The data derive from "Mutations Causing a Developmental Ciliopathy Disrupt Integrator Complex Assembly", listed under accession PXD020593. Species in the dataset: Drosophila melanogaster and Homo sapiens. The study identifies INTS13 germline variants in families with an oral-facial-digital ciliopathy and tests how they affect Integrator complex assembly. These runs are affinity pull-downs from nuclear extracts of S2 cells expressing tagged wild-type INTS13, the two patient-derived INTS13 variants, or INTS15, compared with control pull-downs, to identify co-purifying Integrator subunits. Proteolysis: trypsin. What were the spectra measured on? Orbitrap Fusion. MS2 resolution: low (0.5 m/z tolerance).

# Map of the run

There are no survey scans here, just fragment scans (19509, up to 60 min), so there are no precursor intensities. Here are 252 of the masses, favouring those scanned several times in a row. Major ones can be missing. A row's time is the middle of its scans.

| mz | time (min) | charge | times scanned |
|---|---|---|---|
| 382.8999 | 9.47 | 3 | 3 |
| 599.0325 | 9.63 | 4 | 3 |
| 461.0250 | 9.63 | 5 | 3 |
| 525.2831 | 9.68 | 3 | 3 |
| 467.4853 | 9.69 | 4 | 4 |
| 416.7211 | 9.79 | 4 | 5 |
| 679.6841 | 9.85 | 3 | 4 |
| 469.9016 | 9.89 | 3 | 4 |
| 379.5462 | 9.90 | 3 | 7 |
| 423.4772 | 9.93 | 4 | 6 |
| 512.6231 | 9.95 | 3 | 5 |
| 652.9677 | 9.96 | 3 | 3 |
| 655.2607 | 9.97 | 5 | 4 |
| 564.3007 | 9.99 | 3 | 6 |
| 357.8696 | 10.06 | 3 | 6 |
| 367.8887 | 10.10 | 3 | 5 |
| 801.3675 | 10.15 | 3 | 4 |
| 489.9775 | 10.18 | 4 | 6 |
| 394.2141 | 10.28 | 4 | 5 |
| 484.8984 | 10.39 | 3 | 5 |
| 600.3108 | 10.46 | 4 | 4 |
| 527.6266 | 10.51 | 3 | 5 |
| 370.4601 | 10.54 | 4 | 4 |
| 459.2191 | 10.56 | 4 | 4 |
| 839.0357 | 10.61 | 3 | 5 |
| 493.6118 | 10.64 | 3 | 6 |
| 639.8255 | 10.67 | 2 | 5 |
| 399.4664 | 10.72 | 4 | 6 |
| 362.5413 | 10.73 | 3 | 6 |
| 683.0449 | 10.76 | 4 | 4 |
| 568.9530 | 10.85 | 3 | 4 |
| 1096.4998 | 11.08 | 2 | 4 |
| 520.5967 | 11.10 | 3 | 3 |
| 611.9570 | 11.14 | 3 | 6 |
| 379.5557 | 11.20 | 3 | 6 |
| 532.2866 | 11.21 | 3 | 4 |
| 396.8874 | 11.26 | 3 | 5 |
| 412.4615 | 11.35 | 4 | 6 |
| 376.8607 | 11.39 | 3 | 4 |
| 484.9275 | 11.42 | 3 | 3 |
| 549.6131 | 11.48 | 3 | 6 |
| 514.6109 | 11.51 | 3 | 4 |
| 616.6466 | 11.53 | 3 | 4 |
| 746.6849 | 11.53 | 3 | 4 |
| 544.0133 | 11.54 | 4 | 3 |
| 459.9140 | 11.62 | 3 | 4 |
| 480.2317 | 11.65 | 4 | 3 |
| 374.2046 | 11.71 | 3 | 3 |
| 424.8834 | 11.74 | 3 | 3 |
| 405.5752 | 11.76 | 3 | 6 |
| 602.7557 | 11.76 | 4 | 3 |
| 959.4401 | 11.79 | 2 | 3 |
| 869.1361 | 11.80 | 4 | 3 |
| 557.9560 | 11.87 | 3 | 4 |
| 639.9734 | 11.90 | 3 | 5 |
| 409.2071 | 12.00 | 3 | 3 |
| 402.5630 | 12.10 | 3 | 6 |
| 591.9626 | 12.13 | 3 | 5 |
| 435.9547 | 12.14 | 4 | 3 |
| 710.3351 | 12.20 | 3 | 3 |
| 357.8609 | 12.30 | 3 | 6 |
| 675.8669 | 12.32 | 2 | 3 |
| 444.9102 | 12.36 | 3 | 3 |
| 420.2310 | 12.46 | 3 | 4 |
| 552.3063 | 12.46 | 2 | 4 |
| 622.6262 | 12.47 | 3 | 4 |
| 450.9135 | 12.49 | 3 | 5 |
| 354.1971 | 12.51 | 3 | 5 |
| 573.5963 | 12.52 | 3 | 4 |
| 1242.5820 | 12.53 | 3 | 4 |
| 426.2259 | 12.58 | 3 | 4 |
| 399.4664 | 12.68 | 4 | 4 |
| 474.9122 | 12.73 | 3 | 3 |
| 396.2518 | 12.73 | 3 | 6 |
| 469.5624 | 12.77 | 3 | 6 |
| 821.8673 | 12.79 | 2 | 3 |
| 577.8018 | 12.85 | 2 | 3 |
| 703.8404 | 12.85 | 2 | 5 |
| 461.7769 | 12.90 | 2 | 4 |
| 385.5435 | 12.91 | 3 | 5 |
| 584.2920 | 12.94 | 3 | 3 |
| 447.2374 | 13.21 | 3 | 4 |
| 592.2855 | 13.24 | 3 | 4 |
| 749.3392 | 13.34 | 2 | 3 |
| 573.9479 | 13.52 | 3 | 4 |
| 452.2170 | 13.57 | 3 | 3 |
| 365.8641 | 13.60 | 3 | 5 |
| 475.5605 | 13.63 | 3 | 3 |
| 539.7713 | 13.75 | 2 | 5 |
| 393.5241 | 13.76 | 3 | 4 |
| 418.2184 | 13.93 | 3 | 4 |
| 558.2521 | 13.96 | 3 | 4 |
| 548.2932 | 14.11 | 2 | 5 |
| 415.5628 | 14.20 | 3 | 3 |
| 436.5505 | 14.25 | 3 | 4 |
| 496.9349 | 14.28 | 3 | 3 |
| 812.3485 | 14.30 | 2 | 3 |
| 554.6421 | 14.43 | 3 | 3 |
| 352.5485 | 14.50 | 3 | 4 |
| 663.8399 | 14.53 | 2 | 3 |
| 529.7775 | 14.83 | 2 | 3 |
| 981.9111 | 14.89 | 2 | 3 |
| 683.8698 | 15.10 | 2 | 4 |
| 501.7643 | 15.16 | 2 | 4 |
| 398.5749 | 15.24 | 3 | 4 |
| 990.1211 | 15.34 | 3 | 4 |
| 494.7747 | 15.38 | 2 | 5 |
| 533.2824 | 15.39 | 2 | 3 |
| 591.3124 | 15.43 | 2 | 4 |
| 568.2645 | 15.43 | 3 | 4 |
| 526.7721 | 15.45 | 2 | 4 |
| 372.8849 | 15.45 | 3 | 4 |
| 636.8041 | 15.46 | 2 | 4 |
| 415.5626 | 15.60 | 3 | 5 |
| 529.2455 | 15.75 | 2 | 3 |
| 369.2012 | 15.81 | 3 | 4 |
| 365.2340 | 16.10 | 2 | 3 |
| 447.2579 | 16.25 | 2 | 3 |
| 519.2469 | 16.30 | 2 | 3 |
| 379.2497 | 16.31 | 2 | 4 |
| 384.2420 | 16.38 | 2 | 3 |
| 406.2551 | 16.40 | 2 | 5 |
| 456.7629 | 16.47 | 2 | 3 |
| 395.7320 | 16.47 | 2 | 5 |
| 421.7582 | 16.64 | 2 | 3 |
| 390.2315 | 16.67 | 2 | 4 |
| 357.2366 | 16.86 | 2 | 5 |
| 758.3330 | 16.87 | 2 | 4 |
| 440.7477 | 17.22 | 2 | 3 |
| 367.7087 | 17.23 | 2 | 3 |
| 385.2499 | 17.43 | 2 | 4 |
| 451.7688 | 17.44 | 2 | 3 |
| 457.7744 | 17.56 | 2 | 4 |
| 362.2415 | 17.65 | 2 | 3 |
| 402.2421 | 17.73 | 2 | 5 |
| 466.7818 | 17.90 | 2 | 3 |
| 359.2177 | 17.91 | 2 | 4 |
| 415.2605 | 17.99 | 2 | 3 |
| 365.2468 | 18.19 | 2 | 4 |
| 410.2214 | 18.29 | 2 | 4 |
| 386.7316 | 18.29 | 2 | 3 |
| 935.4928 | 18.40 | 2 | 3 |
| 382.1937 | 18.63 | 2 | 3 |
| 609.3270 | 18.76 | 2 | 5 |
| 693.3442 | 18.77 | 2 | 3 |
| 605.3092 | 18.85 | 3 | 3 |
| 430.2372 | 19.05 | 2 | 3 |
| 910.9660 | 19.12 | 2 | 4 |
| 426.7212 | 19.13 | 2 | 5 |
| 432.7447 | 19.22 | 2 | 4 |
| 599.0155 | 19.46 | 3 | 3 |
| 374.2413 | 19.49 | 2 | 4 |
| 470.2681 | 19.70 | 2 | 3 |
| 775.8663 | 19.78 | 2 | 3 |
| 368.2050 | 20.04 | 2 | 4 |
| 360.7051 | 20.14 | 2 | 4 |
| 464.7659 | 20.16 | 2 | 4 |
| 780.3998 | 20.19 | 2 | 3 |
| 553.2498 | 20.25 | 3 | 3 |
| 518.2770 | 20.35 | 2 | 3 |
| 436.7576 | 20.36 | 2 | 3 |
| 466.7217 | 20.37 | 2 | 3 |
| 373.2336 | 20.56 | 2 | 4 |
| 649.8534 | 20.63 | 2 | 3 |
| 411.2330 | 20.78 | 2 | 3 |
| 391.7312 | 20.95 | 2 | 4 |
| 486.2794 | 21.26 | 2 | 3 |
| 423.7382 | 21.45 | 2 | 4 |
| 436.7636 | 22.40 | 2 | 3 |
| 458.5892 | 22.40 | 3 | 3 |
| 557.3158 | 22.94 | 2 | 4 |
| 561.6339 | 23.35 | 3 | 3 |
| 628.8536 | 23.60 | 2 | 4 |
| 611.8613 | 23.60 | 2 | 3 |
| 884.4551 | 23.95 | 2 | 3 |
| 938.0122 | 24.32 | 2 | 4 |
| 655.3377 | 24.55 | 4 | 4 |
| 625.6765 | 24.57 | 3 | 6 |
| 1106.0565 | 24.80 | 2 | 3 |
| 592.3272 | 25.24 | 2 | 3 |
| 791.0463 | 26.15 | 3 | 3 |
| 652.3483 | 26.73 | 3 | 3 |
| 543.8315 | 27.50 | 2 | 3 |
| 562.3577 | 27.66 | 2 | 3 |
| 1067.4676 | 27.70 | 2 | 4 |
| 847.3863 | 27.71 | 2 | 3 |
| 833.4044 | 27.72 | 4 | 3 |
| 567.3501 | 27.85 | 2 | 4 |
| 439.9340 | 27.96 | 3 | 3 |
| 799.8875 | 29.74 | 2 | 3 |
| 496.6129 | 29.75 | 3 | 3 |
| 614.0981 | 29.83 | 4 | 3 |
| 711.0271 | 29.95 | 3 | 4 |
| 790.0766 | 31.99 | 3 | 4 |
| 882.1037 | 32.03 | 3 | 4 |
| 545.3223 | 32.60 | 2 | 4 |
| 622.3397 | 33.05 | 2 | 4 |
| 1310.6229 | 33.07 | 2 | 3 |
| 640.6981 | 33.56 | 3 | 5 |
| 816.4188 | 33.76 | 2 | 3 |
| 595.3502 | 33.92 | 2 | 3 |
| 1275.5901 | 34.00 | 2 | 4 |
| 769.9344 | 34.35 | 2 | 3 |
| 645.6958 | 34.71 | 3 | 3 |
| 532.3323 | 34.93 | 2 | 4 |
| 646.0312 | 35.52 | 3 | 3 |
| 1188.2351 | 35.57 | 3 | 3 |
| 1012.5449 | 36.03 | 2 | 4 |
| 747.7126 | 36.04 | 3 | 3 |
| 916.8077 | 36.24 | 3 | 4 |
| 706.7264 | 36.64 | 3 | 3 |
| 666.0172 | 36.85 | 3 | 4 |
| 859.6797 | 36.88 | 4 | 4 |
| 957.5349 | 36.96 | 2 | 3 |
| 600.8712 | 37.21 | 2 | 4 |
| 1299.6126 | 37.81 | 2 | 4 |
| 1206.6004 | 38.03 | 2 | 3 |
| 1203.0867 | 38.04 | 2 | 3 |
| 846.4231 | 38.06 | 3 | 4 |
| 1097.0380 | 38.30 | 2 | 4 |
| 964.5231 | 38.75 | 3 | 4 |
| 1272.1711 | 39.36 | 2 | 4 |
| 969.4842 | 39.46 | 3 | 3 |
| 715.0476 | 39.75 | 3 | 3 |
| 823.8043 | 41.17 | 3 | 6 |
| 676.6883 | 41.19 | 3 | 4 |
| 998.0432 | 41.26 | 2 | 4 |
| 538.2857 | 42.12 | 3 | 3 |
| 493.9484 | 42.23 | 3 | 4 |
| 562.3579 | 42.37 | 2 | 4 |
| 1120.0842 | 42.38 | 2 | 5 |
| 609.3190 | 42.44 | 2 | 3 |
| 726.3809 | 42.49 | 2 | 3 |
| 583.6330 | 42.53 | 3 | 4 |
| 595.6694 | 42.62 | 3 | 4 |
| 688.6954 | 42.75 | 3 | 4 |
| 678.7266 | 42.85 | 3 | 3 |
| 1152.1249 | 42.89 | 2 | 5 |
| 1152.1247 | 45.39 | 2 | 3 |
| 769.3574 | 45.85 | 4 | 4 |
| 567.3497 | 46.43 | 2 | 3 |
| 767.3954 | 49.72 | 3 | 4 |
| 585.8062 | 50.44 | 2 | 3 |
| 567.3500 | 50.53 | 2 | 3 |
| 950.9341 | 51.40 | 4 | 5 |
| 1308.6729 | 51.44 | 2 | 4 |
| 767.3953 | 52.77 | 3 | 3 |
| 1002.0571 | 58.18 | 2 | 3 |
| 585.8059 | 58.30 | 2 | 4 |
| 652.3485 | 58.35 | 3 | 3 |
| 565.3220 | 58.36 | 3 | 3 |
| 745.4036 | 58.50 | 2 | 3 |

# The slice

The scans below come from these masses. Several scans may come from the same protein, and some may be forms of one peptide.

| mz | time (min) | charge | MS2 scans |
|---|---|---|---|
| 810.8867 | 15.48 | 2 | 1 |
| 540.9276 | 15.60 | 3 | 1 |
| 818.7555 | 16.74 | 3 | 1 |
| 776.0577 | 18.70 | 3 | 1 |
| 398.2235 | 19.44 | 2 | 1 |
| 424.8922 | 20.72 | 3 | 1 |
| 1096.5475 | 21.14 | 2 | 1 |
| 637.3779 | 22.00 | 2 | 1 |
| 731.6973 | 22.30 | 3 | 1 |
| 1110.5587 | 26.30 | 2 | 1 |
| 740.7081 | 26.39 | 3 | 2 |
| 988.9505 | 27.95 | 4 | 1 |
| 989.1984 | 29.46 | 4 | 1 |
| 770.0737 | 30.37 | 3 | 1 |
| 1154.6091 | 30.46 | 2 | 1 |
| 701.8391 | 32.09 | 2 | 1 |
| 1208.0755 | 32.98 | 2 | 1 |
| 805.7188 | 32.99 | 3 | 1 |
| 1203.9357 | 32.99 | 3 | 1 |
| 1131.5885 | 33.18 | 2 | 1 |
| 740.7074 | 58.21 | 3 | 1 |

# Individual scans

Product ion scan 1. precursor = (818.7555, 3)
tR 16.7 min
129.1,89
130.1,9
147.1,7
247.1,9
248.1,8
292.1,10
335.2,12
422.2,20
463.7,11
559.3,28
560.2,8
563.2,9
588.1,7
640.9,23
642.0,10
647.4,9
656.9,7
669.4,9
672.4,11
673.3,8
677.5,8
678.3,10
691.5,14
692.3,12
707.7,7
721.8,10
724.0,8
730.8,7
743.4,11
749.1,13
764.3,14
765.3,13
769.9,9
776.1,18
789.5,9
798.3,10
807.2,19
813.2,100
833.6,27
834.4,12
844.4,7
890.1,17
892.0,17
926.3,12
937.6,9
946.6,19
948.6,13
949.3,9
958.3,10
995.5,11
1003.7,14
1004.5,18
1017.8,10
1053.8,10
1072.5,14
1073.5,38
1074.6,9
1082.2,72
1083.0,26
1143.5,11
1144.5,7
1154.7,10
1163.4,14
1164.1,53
Interpretation: KYGVDLIHFTHANNTAIHSSTK - 0.99
From: WD repeat-containing protein 82 (Wdr82, Q9VLN1, Drosophila melanogaster)
Peak assignments: 129.1 is y(1)-H2O, 147.1 is y(1), 248.1 is y(2), 292.1 is b(2), 335.2 is y(3), 422.2 is y(4), 463.7 is b(8)^2+, 559.3 is y(5), 560.2 is y(5) isotope, 563.2 is b(5), 640.9 is y(12)^2+, 647.4 is b(11)-H2O^2+, 672.4 is y(6), 691.5 is y(13)^2+, 721.8 is y(20)^3+, 743.4 is y(7), 749.1 is b(13)^2+, 789.5 is b(7), 833.6 is y(15)^2+, 844.4 is y(8), 890.1 is y(16)^2+, 892.0 is b(16)^2+, 937.6 is y(17)-H2O^2+, 946.6 is y(17)^2+, 948.6 is b(17)^2+, 958.3 is y(9), 1053.8 is y(19)^2+, 1072.5 is y(10), 1073.5 is b(9), 1074.6 is b(9) isotope, 1082.2 is y(20)^2+, 1143.5 is y(11), 1144.5 is y(11) isotope, 1154.7 is b(21)^2+ or y(21)-H2O^2+, 1164.1 is y(21)^2+

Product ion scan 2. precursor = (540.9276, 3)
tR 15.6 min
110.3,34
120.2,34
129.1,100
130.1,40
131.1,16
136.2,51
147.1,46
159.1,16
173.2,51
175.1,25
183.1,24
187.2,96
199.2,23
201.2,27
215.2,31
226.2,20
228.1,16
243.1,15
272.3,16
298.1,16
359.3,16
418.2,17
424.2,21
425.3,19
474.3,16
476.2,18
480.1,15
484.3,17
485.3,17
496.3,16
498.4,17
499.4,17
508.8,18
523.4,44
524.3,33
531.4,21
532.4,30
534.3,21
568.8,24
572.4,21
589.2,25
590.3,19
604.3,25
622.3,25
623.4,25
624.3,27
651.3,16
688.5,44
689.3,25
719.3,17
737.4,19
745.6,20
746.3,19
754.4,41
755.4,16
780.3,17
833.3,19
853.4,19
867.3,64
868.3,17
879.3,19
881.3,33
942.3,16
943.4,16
Interpretation: LNQEKEC[+57.0215]DWTGLK - 0.99
From: WD repeat-containing protein 82 (Wdr82, Q9VLN1, Drosophila melanogaster)
Peak assignments: 129.1 is y(1)-H2O, 147.1 is y(1), 159.1 is W immonium, 228.1 is b(2), 243.1 is y(2)-NH3 or b(4)^2+, 418.2 is y(4), 568.8 is y(9)^2+, 604.3 is y(5), 719.3 is y(6), 754.4 is y(12)^2+, 879.3 is y(7)

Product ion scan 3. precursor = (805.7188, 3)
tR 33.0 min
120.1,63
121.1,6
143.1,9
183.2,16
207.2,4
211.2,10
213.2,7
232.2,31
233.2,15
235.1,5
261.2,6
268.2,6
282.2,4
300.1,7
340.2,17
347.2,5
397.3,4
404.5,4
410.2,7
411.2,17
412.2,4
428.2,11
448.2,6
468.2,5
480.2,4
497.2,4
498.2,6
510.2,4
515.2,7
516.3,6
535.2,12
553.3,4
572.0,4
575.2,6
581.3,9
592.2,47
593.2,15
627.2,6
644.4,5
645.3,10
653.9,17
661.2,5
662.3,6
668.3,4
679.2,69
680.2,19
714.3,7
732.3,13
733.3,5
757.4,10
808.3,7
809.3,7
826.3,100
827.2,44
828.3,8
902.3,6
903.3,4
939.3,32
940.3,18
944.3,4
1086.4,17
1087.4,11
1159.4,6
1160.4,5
Interpretation: GIPIEASFSPDSQFIFSGSTDGR - 0.99
From: WD repeat-containing protein 82 (Wdr82, Q9VLN1, Drosophila melanogaster)
Peak assignments: 120.1 is F immonium, 143.1 is a(2), 232.2 is y(2), 340.2 is y(7)^2+, 347.2 is y(3), 448.2 is y(4), 510.2 is b(5), 535.2 is y(5), 553.3 is a(6), 575.2 is y(6)-NH3, 581.3 is b(6), 592.2 is y(6), 593.2 is y(6) isotope, 661.2 is y(7)-H2O, 662.3 is y(7)-NH3, 668.3 is b(7), 679.2 is y(7), 680.2 is y(7) isotope, 757.4 is y(14)^2+, 808.3 is y(8)-H2O, 826.3 is y(8), 827.2 is y(8) isotope, 902.3 is b(9), 939.3 is y(9), 940.3 is y(9) isotope, 944.3 is y(18)-H2O^2+, 1086.4 is y(10), 1087.4 is y(10) isotope

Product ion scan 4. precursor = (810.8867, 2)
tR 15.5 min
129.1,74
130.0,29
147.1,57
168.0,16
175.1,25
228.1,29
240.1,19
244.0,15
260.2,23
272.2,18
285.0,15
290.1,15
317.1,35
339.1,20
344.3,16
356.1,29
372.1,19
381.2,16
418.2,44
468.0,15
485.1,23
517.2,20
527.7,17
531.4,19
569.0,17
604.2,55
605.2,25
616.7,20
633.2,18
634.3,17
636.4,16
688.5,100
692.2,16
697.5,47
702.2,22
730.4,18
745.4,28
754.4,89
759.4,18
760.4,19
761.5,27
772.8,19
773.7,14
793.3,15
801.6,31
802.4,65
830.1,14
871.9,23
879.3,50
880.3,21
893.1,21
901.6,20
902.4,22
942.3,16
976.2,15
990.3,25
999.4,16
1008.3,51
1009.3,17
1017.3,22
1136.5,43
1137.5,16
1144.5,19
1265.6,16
Same neutral mass as scan 2, in a different charge state and at about the same time. The peaks in common include that scan's b(2), y(1), y(4), y(5), y(7) and y(12)^2+.
Interpretation: LNQEKEC[+57.0215]DWTGLK - 0.99
From: WD repeat-containing protein 82 (Wdr82, Q9VLN1, Drosophila melanogaster)
Peak assignments: 129.1 is y(1)-H2O, 147.1 is y(1), 228.1 is b(2), 260.2 is y(2), 317.1 is y(3), 339.1 is b(3)-NH3, 356.1 is b(3), 418.2 is y(4), 485.1 is b(4), 604.2 is y(5), 605.2 is y(5) isotope, 633.2 is y(10)^2+, 697.5 is y(11)^2+, 754.4 is y(12)^2+, 802.4 is p-H2O^2+, 879.3 is y(7), 880.3 is y(7) isotope, 902.4 is b(7), 999.4 is b(8)-H2O, 1008.3 is y(8), 1009.3 is y(8) isotope, 1017.3 is b(8), 1136.5 is y(9), 1137.5 is y(9) isotope, 1265.6 is y(10)

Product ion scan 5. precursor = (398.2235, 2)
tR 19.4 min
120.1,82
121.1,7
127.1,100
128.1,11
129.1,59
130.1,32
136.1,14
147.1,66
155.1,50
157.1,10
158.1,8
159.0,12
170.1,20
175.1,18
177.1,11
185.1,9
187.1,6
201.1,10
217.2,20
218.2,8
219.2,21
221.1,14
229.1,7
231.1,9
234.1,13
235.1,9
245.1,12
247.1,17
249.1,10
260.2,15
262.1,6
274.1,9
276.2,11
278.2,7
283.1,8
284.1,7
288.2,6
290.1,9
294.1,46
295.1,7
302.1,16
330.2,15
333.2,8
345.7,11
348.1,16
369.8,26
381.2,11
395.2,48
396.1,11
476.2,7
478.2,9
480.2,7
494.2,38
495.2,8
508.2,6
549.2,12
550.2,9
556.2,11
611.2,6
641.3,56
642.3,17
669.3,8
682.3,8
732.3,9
Interpretation: GPFVTFK - 0.99
From: WD repeat-containing protein 82 (Wdr82, Q9VLN1, Drosophila melanogaster)
Peak assignments: 120.1 is F immonium, 127.1 is a(2), 129.1 is y(1)-H2O, 147.1 is y(1), 155.1 is b(2), 274.1 is a(3), 276.2 is y(2)-H2O, 294.1 is y(2), 302.1 is b(3), 369.8 is y(6)^2+, 395.2 is y(3), 396.1 is y(3) isotope, 476.2 is y(4)-H2O, 494.2 is y(4), 495.2 is y(4) isotope, 641.3 is y(5), 642.3 is y(5) isotope

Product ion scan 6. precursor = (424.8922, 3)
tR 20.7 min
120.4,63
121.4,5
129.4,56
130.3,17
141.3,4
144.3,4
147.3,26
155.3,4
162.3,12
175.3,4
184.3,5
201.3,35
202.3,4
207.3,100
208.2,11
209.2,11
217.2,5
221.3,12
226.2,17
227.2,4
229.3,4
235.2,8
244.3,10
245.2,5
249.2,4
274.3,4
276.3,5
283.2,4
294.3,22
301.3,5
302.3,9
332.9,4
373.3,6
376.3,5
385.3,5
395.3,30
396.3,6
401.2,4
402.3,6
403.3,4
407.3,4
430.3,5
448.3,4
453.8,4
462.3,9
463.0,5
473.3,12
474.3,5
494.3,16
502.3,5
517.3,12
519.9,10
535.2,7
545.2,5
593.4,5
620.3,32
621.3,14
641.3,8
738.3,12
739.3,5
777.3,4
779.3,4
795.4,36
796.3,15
Against scan 5, the neutral mass is about 477.22 Da heavier. The peaks in common include that scan's y(1), y(2), y(3), y(4) and y(5). Moved by the same mass: that scan's b(3) to 779.3 (b(7) here).
Interpretation: SFDKGPFVTFK - 0.99
From: WD repeat-containing protein 82 (Wdr82, Q9VLN1, Drosophila melanogaster)
Peak assignments: 120.4 is F immonium, 147.3 is y(1), 207.3 is a(2), 235.2 is b(2), 294.3 is y(2), 395.3 is y(3), 396.3 is y(3) isotope, 462.3 is y(8)^2+, 494.3 is y(4), 517.3 is b(5)-H2O, 519.9 is y(9)^2+, 535.2 is b(5), 593.4 is y(10)^2+, 641.3 is y(5), 738.3 is y(6), 739.3 is y(6) isotope, 779.3 is b(7), 795.4 is y(7), 796.3 is y(7) isotope

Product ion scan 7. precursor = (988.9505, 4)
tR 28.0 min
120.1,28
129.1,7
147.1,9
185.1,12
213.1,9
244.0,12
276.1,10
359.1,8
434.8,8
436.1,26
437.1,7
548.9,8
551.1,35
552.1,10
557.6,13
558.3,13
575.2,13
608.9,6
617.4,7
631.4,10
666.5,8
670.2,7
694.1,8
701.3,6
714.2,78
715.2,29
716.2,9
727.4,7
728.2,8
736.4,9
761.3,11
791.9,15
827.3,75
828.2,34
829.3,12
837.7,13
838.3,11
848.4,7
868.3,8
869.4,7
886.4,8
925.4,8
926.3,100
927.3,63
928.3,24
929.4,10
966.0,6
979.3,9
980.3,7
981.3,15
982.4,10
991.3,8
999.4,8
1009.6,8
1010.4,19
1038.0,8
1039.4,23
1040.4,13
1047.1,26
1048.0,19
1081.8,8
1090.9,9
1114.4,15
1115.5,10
Interpretation: ENTDKINAIDFAPNGEHLISC[+57.0215]SEDDQIVIYDC[+57.0215]EK - 0.99
From: WD repeat-containing protein 82 (Wdr82, Q9VLN1, Drosophila melanogaster)
Peak assignments: 120.1 is F immonium, 129.1 is y(1)-H2O, 147.1 is y(1), 244.0 is b(2), 276.1 is y(2), 436.1 is y(3), 437.1 is y(3) isotope, 551.1 is y(4), 552.1 is y(4) isotope, 631.4 is b(11)^2+, 701.3 is b(6), 714.2 is y(5), 715.2 is y(5) isotope, 827.3 is y(6), 828.2 is y(6) isotope, 868.3 is b(8)-H2O or y(22)-H2O^3+, 886.4 is b(8), 926.3 is y(7), 927.3 is y(7) isotope, 981.3 is b(9)-H2O or b(18)-H2O^2+, 999.4 is b(9), 1038.0 is b(19)-H2O^2+, 1039.4 is y(8), 1040.4 is y(8) isotope, 1047.1 is b(19)^2+, 1090.9 is b(20)^2+, 1114.4 is b(10), 1115.5 is b(10) isotope

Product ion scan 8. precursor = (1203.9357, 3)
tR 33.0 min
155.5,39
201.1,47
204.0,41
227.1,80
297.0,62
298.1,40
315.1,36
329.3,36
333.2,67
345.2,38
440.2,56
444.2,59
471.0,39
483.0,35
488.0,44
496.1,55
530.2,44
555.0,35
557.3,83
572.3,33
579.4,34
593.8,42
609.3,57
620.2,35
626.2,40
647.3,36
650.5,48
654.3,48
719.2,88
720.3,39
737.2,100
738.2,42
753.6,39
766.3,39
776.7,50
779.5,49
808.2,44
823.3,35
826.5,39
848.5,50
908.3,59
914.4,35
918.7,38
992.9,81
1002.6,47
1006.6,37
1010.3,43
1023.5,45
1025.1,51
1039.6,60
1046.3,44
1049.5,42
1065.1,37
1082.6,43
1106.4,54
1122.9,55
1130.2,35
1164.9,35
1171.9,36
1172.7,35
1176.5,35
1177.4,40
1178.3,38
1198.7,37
Interpretation: not identified

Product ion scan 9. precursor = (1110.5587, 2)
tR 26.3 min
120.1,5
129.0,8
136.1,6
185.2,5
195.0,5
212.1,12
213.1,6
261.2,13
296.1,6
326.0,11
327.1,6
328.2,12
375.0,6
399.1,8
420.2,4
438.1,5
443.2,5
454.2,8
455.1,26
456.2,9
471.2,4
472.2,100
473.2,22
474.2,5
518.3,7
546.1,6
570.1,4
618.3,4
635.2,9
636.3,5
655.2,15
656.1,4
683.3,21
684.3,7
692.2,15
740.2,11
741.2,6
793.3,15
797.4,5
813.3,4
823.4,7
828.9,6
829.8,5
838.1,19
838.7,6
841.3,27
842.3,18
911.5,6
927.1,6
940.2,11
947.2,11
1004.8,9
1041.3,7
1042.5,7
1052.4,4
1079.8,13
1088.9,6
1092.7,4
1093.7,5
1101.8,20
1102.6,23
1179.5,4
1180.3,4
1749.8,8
Interpretation: LVDAFHGTPLQTFTGYPNNK - 0.99
From: WD repeat-containing protein 82 (Wdr82, Q9VLN1, Drosophila melanogaster)
Peak assignments: 120.1 is F immonium, 129.0 is y(1)-H2O, 136.1 is Y immonium, 185.2 is a(2), 195.0 is b(2)-H2O, 213.1 is b(2), 261.2 is y(2), 328.2 is b(3), 375.0 is y(3), 399.1 is b(4), 454.2 is y(4)-H2O, 455.1 is y(4)-NH3, 456.2 is y(4)-NH3 isotope, 472.2 is y(4), 473.2 is y(4) isotope, 518.3 is a(5), 546.1 is b(5), 618.3 is y(5)-NH3, 635.2 is y(5), 636.3 is y(5) isotope, 655.2 is a(6), 683.3 is b(6), 684.3 is b(6) isotope, 692.2 is y(6), 740.2 is b(7), 741.2 is b(7) isotope, 793.3 is y(7), 813.3 is a(8), 823.4 is b(8)-H2O, 828.9 is y(15)-H2O^2+, 838.1 is y(15)^2+, 841.3 is b(8), 842.3 is b(8) isotope, 911.5 is y(16)^2+, 940.2 is y(8), 947.2 is y(17)^2+, 1004.8 is y(18)^2+, 1041.3 is y(9), 1101.8 is p-H2O^2+, 1179.5 is b(11)

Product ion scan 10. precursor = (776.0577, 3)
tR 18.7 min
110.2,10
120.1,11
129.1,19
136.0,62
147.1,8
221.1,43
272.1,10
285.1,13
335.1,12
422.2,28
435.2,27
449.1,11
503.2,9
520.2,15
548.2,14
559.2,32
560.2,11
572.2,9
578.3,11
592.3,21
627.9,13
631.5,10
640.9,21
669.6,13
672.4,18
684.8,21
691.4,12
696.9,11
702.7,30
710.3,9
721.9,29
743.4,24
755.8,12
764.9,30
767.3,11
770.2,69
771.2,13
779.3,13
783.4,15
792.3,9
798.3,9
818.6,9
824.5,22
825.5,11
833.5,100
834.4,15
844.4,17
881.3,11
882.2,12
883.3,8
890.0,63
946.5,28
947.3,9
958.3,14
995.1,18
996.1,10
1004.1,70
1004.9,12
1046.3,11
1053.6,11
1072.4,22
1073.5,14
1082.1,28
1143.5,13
Compared with scan 1, this peptide measures about 128.09 Da lighter. Shared peaks include that scan's y(10), y(11), y(12)^2+, y(13)^2+, y(15)^2+, y(16)^2+, y(17)^2+ and y(19)^2+. Moved by the same mass, divided by the ion's charge: that scan's b(5) to 435.2 (b(4) here), b(13)^2+ to 684.8 (b(12)^2+ here).
Interpretation: YGVDLIHFTHANNTAIHSSTK - 0.99
From: WD repeat-containing protein 82 (Wdr82, Q9VLN1, Drosophila melanogaster)
Peak assignments: 110.2 is H immonium, 120.1 is F immonium, 129.1 is y(1)-H2O, 136.0 is Y immonium, 147.1 is y(1), 221.1 is b(2), 335.1 is y(3), 422.2 is y(4), 435.2 is b(4), 520.2 is a(5), 548.2 is b(5), 559.2 is y(5), 560.2 is y(5) isotope, 572.2 is y(11)^2+, 592.3 is b(10)^2+, 627.9 is b(11)^2+, 640.9 is y(12)^2+, 672.4 is y(6), 684.8 is b(12)^2+, 691.4 is y(13)^2+, 702.7 is y(19)^3+, 743.4 is y(7), 764.9 is y(14)^2+, 770.2 is p-H2O^3+, 783.4 is b(14)-H2O^2+, 792.3 is b(14)^2+, 798.3 is b(7), 833.5 is y(15)^2+, 844.4 is y(8), 890.0 is y(16)^2+, 946.5 is y(17)^2+, 958.3 is y(9), 1004.1 is y(18)^2+, 1053.6 is y(19)^2+, 1072.4 is y(10), 1073.5 is y(10) isotope, 1143.5 is y(11)

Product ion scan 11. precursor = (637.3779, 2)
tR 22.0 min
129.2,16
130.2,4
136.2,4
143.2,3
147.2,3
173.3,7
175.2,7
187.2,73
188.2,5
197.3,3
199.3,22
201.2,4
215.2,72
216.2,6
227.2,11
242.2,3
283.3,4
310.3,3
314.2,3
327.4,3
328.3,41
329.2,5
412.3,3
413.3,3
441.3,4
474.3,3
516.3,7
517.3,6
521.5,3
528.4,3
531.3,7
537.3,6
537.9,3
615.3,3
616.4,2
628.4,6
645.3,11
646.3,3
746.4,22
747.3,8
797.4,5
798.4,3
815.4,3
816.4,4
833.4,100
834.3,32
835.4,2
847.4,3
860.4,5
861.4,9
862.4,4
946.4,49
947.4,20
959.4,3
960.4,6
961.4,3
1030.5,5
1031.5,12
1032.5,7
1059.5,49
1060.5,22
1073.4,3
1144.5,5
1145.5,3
Interpretation: TILISTNGSVIR - 0.99
From: WD repeat-containing protein 82 (Wdr82, Q9VLN1, Drosophila melanogaster)
Peak assignments: 175.2 is y(1), 187.2 is a(2), 215.2 is b(2), 310.3 is b(3)-H2O, 328.3 is b(3), 413.3 is a(4), 441.3 is b(4), 474.3 is y(4), 528.4 is b(5), 531.3 is y(5), 645.3 is y(6), 646.3 is y(6) isotope, 746.4 is y(7), 747.3 is y(7) isotope, 815.4 is y(8)-H2O, 816.4 is y(8)-NH3, 833.4 is y(8), 834.3 is y(8) isotope, 946.4 is y(9), 947.4 is y(9) isotope, 1059.5 is y(10), 1060.5 is y(10) isotope

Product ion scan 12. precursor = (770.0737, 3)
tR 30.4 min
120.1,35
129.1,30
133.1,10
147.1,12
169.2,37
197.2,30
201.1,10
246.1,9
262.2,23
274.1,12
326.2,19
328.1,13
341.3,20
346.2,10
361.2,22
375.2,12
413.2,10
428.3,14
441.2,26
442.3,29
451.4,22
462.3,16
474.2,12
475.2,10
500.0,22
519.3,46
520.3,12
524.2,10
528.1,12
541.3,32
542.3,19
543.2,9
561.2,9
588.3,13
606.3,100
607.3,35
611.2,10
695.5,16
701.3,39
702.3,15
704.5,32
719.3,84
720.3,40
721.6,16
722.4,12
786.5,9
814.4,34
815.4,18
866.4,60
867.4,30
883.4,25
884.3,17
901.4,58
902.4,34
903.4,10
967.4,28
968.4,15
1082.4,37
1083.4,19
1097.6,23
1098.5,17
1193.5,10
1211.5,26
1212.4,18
Interpretation: KVISLC[+57.0215]ISPVEDTFLSGSLDK - 0.99
From: WD repeat-containing protein 82 (Wdr82, Q9VLN1, Drosophila melanogaster)
Peak assignments: 120.1 is F immonium, 147.1 is y(1), 262.2 is y(2), 341.3 is b(3), 375.2 is y(3), 428.3 is b(4), 451.4 is b(8)^2+, 462.3 is y(4), 519.3 is y(5), 520.3 is y(5) isotope, 524.2 is b(5)-NH3, 541.3 is b(5), 588.3 is y(6)-H2O, 606.3 is y(6), 607.3 is y(6) isotope, 701.3 is b(6), 704.5 is y(13)^2+, 719.3 is y(7), 720.3 is y(7) isotope, 786.5 is b(14)-H2O^2+ or a(7), 814.4 is b(7), 815.4 is b(7) isotope, 866.4 is y(8), 867.4 is y(8) isotope, 883.4 is b(8)-H2O, 901.4 is b(8), 902.4 is b(8) isotope, 967.4 is y(9), 968.4 is y(9) isotope, 1082.4 is y(10), 1083.4 is y(10) isotope, 1097.6 is b(10), 1098.5 is b(10) isotope, 1193.5 is y(11)-H2O, 1211.5 is y(11), 1212.4 is y(11) isotope

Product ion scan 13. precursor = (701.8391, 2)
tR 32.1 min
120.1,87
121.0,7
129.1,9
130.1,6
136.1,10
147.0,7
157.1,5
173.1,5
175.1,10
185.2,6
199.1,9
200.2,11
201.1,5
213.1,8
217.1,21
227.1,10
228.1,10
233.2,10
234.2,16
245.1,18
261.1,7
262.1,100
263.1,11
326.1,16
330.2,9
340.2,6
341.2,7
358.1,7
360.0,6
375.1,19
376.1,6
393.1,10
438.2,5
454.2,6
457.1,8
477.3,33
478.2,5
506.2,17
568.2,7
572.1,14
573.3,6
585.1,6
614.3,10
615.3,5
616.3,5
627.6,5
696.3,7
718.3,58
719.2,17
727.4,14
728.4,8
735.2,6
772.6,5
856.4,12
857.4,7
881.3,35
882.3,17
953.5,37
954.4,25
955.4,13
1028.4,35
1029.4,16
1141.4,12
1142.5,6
Interpretation: FNIFYPDLMDK - 0.99
From: Splicing factor Cactin (cactin, Q9VR99, Drosophila melanogaster)
Peak assignments: 129.1 is y(1)-H2O, 136.1 is Y immonium, 147.0 is y(1), 234.2 is a(2), 245.1 is b(2)-NH3 or y(2)-NH3, 262.1 is y(2) or b(2), 358.1 is b(3)-NH3, 375.1 is b(3), 393.1 is y(3), 506.2 is y(4), 718.3 is y(6), 719.2 is y(6) isotope, 881.3 is y(7), 882.3 is y(7) isotope, 1028.4 is y(8), 1029.4 is y(8) isotope, 1141.4 is b(9) or y(9)

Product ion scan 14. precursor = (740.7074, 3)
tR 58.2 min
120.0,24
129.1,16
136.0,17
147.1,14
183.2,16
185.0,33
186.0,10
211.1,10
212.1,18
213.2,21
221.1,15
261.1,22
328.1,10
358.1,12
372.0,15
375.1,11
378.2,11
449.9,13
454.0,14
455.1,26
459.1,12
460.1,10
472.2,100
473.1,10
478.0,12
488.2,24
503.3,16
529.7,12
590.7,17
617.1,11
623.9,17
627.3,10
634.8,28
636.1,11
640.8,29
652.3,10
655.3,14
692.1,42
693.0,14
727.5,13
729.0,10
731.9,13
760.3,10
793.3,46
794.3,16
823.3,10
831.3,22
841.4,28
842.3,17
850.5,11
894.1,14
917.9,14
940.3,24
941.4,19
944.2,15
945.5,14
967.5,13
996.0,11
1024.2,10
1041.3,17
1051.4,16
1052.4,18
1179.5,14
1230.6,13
The same neutral mass as scan 9, at another charge, but 32 min later. The peaks in common include scan 9's b(11), y(2), y(3), y(4), y(6), y(7), y(8) and y(9).
Interpretation: LVDAFHGTPLQTFTGYPNNK - 0.99
From: WD repeat-containing protein 82 (Wdr82, Q9VLN1, Drosophila melanogaster)
Peak assignments: 120.0 is F immonium, 136.0 is Y immonium, 147.1 is y(1), 185.0 is a(2), 213.2 is b(2), 261.1 is y(2), 328.1 is b(3), 358.1 is y(3)-NH3, 375.1 is y(3), 454.0 is y(4)-H2O, 455.1 is y(4)-NH3, 472.2 is y(4), 473.1 is y(4) isotope, 617.1 is y(5)-H2O, 640.8 is b(12)^2+, 692.1 is y(6), 693.0 is y(6) isotope, 793.3 is y(7), 794.3 is y(7) isotope, 823.3 is b(8)-H2O, 841.4 is b(8), 842.3 is b(8) isotope, 940.3 is y(8), 1041.3 is y(9), 1051.4 is b(10), 1179.5 is b(11)

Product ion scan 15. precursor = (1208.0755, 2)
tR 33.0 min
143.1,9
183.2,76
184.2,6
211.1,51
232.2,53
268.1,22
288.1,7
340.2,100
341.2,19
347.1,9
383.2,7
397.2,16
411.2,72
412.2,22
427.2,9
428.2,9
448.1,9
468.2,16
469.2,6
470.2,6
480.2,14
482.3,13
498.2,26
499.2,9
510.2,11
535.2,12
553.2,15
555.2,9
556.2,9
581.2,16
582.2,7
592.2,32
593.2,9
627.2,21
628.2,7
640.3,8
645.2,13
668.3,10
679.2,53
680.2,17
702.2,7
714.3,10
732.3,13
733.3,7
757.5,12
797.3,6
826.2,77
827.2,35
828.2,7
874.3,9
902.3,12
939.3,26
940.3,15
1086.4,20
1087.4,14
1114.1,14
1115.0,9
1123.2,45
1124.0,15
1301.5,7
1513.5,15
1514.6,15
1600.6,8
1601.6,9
Same neutral mass as scan 3, in a different charge state and at about the same time. Shared peaks include scan 3's y(4), y(5), y(6), y(7), y(8), y(9), y(10) and y(14)^2+.
Interpretation: GIPIEASFSPDSQFIFSGSTDGR - 0.99
From: WD repeat-containing protein 82 (Wdr82, Q9VLN1, Drosophila melanogaster)
Peak assignments: 143.1 is a(2), 232.2 is y(2), 268.1 is b(3), 347.1 is y(3), 448.1 is y(4), 482.3 is a(5), 510.2 is b(5), 535.2 is y(5), 553.2 is a(6), 581.2 is b(6), 582.2 is b(6) isotope, 592.2 is y(6), 593.2 is y(6) isotope, 640.3 is a(7), 668.3 is b(7), 679.2 is y(7), 680.2 is y(7) isotope, 757.5 is y(14)^2+, 797.3 is b(8)-H2O, 826.2 is y(8), 827.2 is y(8) isotope, 874.3 is y(16)^2+ or a(9), 902.3 is b(9), 939.3 is y(9), 940.3 is y(9) isotope, 1086.4 is y(10), 1087.4 is y(10) isotope, 1114.1 is y(21)-H2O^2+, 1123.2 is y(21)^2+, 1301.5 is y(12), 1513.5 is y(14), 1514.6 is y(14) isotope, 1600.6 is y(15), 1601.6 is y(15) isotope

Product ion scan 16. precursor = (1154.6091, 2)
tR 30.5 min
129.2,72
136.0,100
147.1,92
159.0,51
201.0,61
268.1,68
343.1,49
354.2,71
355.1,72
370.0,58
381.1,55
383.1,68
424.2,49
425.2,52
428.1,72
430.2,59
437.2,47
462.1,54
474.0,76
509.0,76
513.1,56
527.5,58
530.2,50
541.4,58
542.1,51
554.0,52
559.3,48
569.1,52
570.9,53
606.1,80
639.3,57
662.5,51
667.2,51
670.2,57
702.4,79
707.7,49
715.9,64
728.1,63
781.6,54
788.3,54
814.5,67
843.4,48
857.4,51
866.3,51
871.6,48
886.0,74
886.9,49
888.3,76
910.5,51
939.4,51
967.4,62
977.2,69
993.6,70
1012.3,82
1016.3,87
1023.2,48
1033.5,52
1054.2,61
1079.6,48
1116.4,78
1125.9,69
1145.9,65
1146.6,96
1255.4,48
The same neutral mass as scan 12, at another charge and at about the same time. The peaks in common include scan 12's b(4), b(5), b(7), y(1), y(4), y(6), y(8) and y(9).
Interpretation: KVISLC[+57.0215]ISPVEDTFLSGSLDK - 0.90
From: WD repeat-containing protein 82 (Wdr82, Q9VLN1, Drosophila melanogaster)
Peak assignments: 147.1 is y(1), 428.1 is b(4), 462.1 is y(4), 541.4 is b(5), 606.1 is y(6), 814.5 is b(7), 866.3 is y(8), 967.4 is y(9), 1145.9 is p-H2O^2+

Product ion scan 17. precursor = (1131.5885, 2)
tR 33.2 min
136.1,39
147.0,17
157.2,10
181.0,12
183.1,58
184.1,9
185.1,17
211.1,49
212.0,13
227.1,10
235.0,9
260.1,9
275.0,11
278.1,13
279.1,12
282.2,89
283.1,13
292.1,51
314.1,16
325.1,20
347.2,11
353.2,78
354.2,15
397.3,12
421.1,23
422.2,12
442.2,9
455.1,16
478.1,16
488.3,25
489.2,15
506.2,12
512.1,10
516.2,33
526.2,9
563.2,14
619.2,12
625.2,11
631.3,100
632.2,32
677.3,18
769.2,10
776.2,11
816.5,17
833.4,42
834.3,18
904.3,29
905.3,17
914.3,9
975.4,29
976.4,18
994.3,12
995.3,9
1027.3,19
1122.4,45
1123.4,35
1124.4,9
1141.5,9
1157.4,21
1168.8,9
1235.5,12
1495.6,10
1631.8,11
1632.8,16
Interpretation: PIAAYDPEGLIFAAGVNSESIK - 0.99
From: WD repeat-containing protein 82 (Wdr82, Q9VLN1, Drosophila melanogaster)
Peak assignments: 136.1 is Y immonium, 147.0 is y(1), 183.1 is a(2), 211.1 is b(2), 260.1 is y(2), 282.2 is b(3), 325.1 is a(4), 347.2 is y(3), 353.2 is b(4), 354.2 is b(4) isotope, 488.3 is a(5), 516.2 is b(5), 563.2 is y(5), 631.3 is b(6), 632.2 is b(6) isotope, 677.3 is y(6), 776.2 is y(7), 816.5 is y(16)^2+, 833.4 is y(8), 834.3 is y(8) isotope, 904.3 is y(9), 905.3 is y(9) isotope, 914.3 is b(9), 975.4 is y(10), 976.4 is y(10) isotope, 1027.3 is b(10), 1235.5 is y(12), 1631.8 is y(16)

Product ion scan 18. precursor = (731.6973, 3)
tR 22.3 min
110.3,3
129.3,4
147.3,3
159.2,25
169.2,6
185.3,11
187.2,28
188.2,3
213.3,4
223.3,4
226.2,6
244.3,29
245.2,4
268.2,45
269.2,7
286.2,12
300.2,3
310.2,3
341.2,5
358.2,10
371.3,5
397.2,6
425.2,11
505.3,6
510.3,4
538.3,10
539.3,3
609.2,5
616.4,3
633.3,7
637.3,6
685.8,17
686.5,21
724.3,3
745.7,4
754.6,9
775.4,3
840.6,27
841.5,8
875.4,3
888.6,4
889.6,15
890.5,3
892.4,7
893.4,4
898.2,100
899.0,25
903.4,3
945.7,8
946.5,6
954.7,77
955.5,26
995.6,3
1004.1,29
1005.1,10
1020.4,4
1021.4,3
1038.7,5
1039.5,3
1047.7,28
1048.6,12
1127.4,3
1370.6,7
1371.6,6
Interpretation: VSVLN[+0.9840]GDHPGPVQC[+57.0215]VQFNPK - 0.95
From: WD repeat-containing protein 82 (Wdr82, Q9VLN1, Drosophila melanogaster)
Peak assignments: 110.3 is H immonium, 147.3 is y(1), 159.2 is a(2), 169.2 is b(2)-H2O, 187.2 is b(2), 226.2 is y(2)-H2O, 244.3 is y(2), 268.2 is b(3)-H2O, 286.2 is b(3), 341.2 is y(3)-NH3, 358.2 is y(3), 371.3 is a(4), 505.3 is y(4), 609.2 is y(10)^2+, 616.4 is y(5)-NH3, 633.3 is y(5), 685.8 is y(12)^2+, 686.5 is b(7), 754.6 is y(13)^2+, 840.6 is y(15)^2+, 875.4 is y(7)-NH3, 892.4 is y(7), 893.4 is y(7) isotope, 898.2 is y(16)^2+, 945.7 is y(17)-H2O^2+, 954.7 is y(17)^2+, 1004.1 is y(18)^2+, 1020.4 is y(8), 1021.4 is y(8) isotope, 1047.7 is y(19)^2+

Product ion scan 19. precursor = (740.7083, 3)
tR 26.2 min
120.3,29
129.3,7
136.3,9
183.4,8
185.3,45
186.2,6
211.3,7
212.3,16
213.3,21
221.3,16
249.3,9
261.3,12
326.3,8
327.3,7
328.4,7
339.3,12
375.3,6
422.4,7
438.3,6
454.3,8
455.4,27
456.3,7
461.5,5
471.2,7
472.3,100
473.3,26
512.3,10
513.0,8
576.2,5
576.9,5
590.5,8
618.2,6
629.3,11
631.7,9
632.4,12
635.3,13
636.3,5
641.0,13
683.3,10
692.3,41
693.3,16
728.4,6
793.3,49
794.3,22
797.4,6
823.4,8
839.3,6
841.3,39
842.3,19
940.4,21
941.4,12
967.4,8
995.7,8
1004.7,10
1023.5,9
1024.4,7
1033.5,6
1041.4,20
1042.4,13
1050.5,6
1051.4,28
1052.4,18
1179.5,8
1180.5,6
The same neutral mass as scan 9, at another charge and at about the same time. Recurring here: that scan's y(3), y(4), y(5), y(6), y(7), y(8), y(9) and y(18)^2+.
Interpretation: LVDAFHGTPLQTFTGYPNNK - 0.99
From: WD repeat-containing protein 82 (Wdr82, Q9VLN1, Drosophila melanogaster)
Peak assignments: 120.3 is F immonium, 136.3 is Y immonium, 185.3 is a(2), 213.3 is b(2), 261.3 is y(2), 328.4 is b(3), 375.3 is y(3), 454.3 is y(4)-H2O, 472.3 is y(4), 473.3 is y(4) isotope, 576.2 is y(10)-H2O^2+, 590.5 is b(11)^2+, 618.2 is y(5)-NH3, 631.7 is y(17)^3+ or b(12)-H2O^2+, 635.3 is y(5), 636.3 is y(5) isotope, 641.0 is b(12)^2+, 683.3 is b(6), 692.3 is y(6), 693.3 is y(6) isotope, 793.3 is y(7), 794.3 is y(7) isotope, 823.4 is b(8)-H2O, 841.3 is b(8), 842.3 is b(8) isotope, 940.4 is y(8), 941.4 is y(8) isotope, 995.7 is y(18)-H2O^2+, 1004.7 is y(18)^2+, 1023.5 is y(9)-H2O, 1033.5 is b(10)-H2O, 1041.4 is y(9), 1042.4 is y(9) isotope, 1051.4 is b(10), 1052.4 is b(10) isotope, 1179.5 is b(11), 1180.5 is b(11) isotope

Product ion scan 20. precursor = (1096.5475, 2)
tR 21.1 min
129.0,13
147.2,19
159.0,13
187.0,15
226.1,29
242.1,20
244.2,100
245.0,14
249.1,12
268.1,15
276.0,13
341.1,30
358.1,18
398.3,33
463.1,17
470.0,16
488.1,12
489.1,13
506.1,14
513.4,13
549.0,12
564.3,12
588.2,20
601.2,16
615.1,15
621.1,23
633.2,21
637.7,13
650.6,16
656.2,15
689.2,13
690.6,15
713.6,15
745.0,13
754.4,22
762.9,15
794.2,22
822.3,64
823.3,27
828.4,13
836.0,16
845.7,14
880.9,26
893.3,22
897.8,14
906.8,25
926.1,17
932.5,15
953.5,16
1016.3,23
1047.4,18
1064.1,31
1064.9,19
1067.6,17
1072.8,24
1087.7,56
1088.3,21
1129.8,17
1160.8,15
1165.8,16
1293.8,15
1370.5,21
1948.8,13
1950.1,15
Compared with scan 18, the neutral mass is about 0.99 Da lighter. Shared peaks include scan 18's b(2), y(1), y(2), y(3), y(5) and y(13)^2+.
Interpretation: VSVLNGDHPGPVQC[+57.0215]VQFNPK - 0.99
From: WD repeat-containing protein 82 (Wdr82, Q9VLN1, Drosophila melanogaster)
Peak assignments: 129.0 is y(1)-H2O, 147.2 is y(1), 159.0 is a(2), 187.0 is b(2), 226.1 is y(2)-H2O, 244.2 is y(2), 268.1 is b(3)-H2O, 341.1 is y(3)-NH3, 358.1 is y(3), 488.1 is y(4)-NH3, 513.4 is b(5), 615.1 is y(5)-H2O, 633.2 is y(5), 754.4 is y(13)^2+, 794.2 is a(8), 822.3 is b(8), 823.3 is b(8) isotope, 1087.7 is p-H2O^2+, 1370.5 is y(12), 1948.8 is b(18)

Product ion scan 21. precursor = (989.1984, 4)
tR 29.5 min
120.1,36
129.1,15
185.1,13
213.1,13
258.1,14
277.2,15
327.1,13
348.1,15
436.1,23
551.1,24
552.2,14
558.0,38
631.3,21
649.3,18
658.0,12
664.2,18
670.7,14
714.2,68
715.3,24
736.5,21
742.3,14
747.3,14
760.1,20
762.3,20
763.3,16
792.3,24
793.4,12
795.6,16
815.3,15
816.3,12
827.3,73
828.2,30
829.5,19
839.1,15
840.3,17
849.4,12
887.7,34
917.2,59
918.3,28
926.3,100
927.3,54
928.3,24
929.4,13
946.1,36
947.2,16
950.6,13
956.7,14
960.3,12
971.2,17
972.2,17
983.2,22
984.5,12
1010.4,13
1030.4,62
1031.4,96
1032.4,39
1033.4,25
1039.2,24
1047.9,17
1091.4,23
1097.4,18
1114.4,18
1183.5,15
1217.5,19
Compared with scan 7, this peptide measures about 0.99 Da heavier. Recurring here: scan 7's b(10), b(11)^2+, y(3), y(4), y(5), y(6) and y(7).
Interpretation: ENTDKINAIDFAPN[+0.9840]GEHLISC[+57.0215]SEDDQIVIYDC[+57.0215]EK - 0.65
From: WD repeat-containing protein 82 (Wdr82, Q9VLN1, Drosophila melanogaster), if the peptide is right
Peak assignments: 120.1 is F immonium, 327.1 is b(3)-H2O, 436.1 is y(3), 551.1 is y(4), 558.0 is b(10)^2+, 631.3 is b(11)^2+, 714.2 is y(5), 815.3 is b(7), 827.3 is y(6), 828.2 is y(6) isotope, 926.3 is y(7), 927.3 is y(7) isotope, 1010.4 is b(27)^3+, 1047.9 is b(19)^2+, 1091.4 is b(20)^2+, 1097.4 is b(10)-NH3, 1114.4 is b(10)

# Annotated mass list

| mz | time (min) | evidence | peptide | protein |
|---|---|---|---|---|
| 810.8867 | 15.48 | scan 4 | LNQEKEC[+57.0215]DWTGLK | Wdr82 |
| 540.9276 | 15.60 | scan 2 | LNQEKEC[+57.0215]DWTGLK | Wdr82 |
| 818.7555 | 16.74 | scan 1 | KYGVDLIHFTHANNTAIHSSTK | Wdr82 |
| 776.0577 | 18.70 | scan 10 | YGVDLIHFTHANNTAIHSSTK | Wdr82 |
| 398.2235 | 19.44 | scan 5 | GPFVTFK | Wdr82 |
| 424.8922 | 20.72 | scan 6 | SFDKGPFVTFK | Wdr82 |
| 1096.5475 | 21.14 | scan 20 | VSVLNGDHPGPVQC[+57.0215]VQFNPK | Wdr82 |
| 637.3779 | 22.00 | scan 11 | TILISTNGSVIR | Wdr82 |
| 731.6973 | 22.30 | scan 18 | VSVLN[+0.9840]GDHPGPVQC[+57.0215]VQFNPK | Wdr82 |
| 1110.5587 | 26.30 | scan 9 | LVDAFHGTPLQTFTGYPNNK | Wdr82 |
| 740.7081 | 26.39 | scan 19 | LVDAFHGTPLQTFTGYPNNK | Wdr82 |
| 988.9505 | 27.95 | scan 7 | ENTDKINAIDFAPNGEHLISC[+57.0215]SEDDQIVIYDC[+57.0215]EK | Wdr82 |
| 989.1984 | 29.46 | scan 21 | ENTDKINAIDFAPN[+0.9840]GEHLISC[+57.0215]SEDDQIVIYDC[+57.0215]EK (uncertain) | Wdr82, if the peptide is right |
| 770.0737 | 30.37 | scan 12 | KVISLC[+57.0215]ISPVEDTFLSGSLDK | Wdr82 |
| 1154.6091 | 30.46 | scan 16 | KVISLC[+57.0215]ISPVEDTFLSGSLDK | Wdr82 |
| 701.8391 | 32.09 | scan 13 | FNIFYPDLMDK | cactin |
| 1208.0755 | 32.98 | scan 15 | GIPIEASFSPDSQFIFSGSTDGR | Wdr82 |
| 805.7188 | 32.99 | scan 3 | GIPIEASFSPDSQFIFSGSTDGR | Wdr82 |
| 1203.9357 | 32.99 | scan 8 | unassigned | - |
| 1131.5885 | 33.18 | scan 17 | PIAAYDPEGLIFAAGVNSESIK | Wdr82 |
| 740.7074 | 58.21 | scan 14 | LVDAFHGTPLQTFTGYPNNK | Wdr82 |

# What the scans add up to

- Scans 1, 2, 3, 4, 5, 6, 7, 9, 10, 11, 12, 14, 15, 16, 17, 18, 19 and 20: 12 peptides of WD repeat-containing protein 82 (Wdr82, Q9VLN1, Drosophila melanogaster). These scans cover residues 21-54, 65-86, 111-131, 153-174, 180-203, 210-264 and 276-295 of its 317 residues. Scan 21 may belong here too.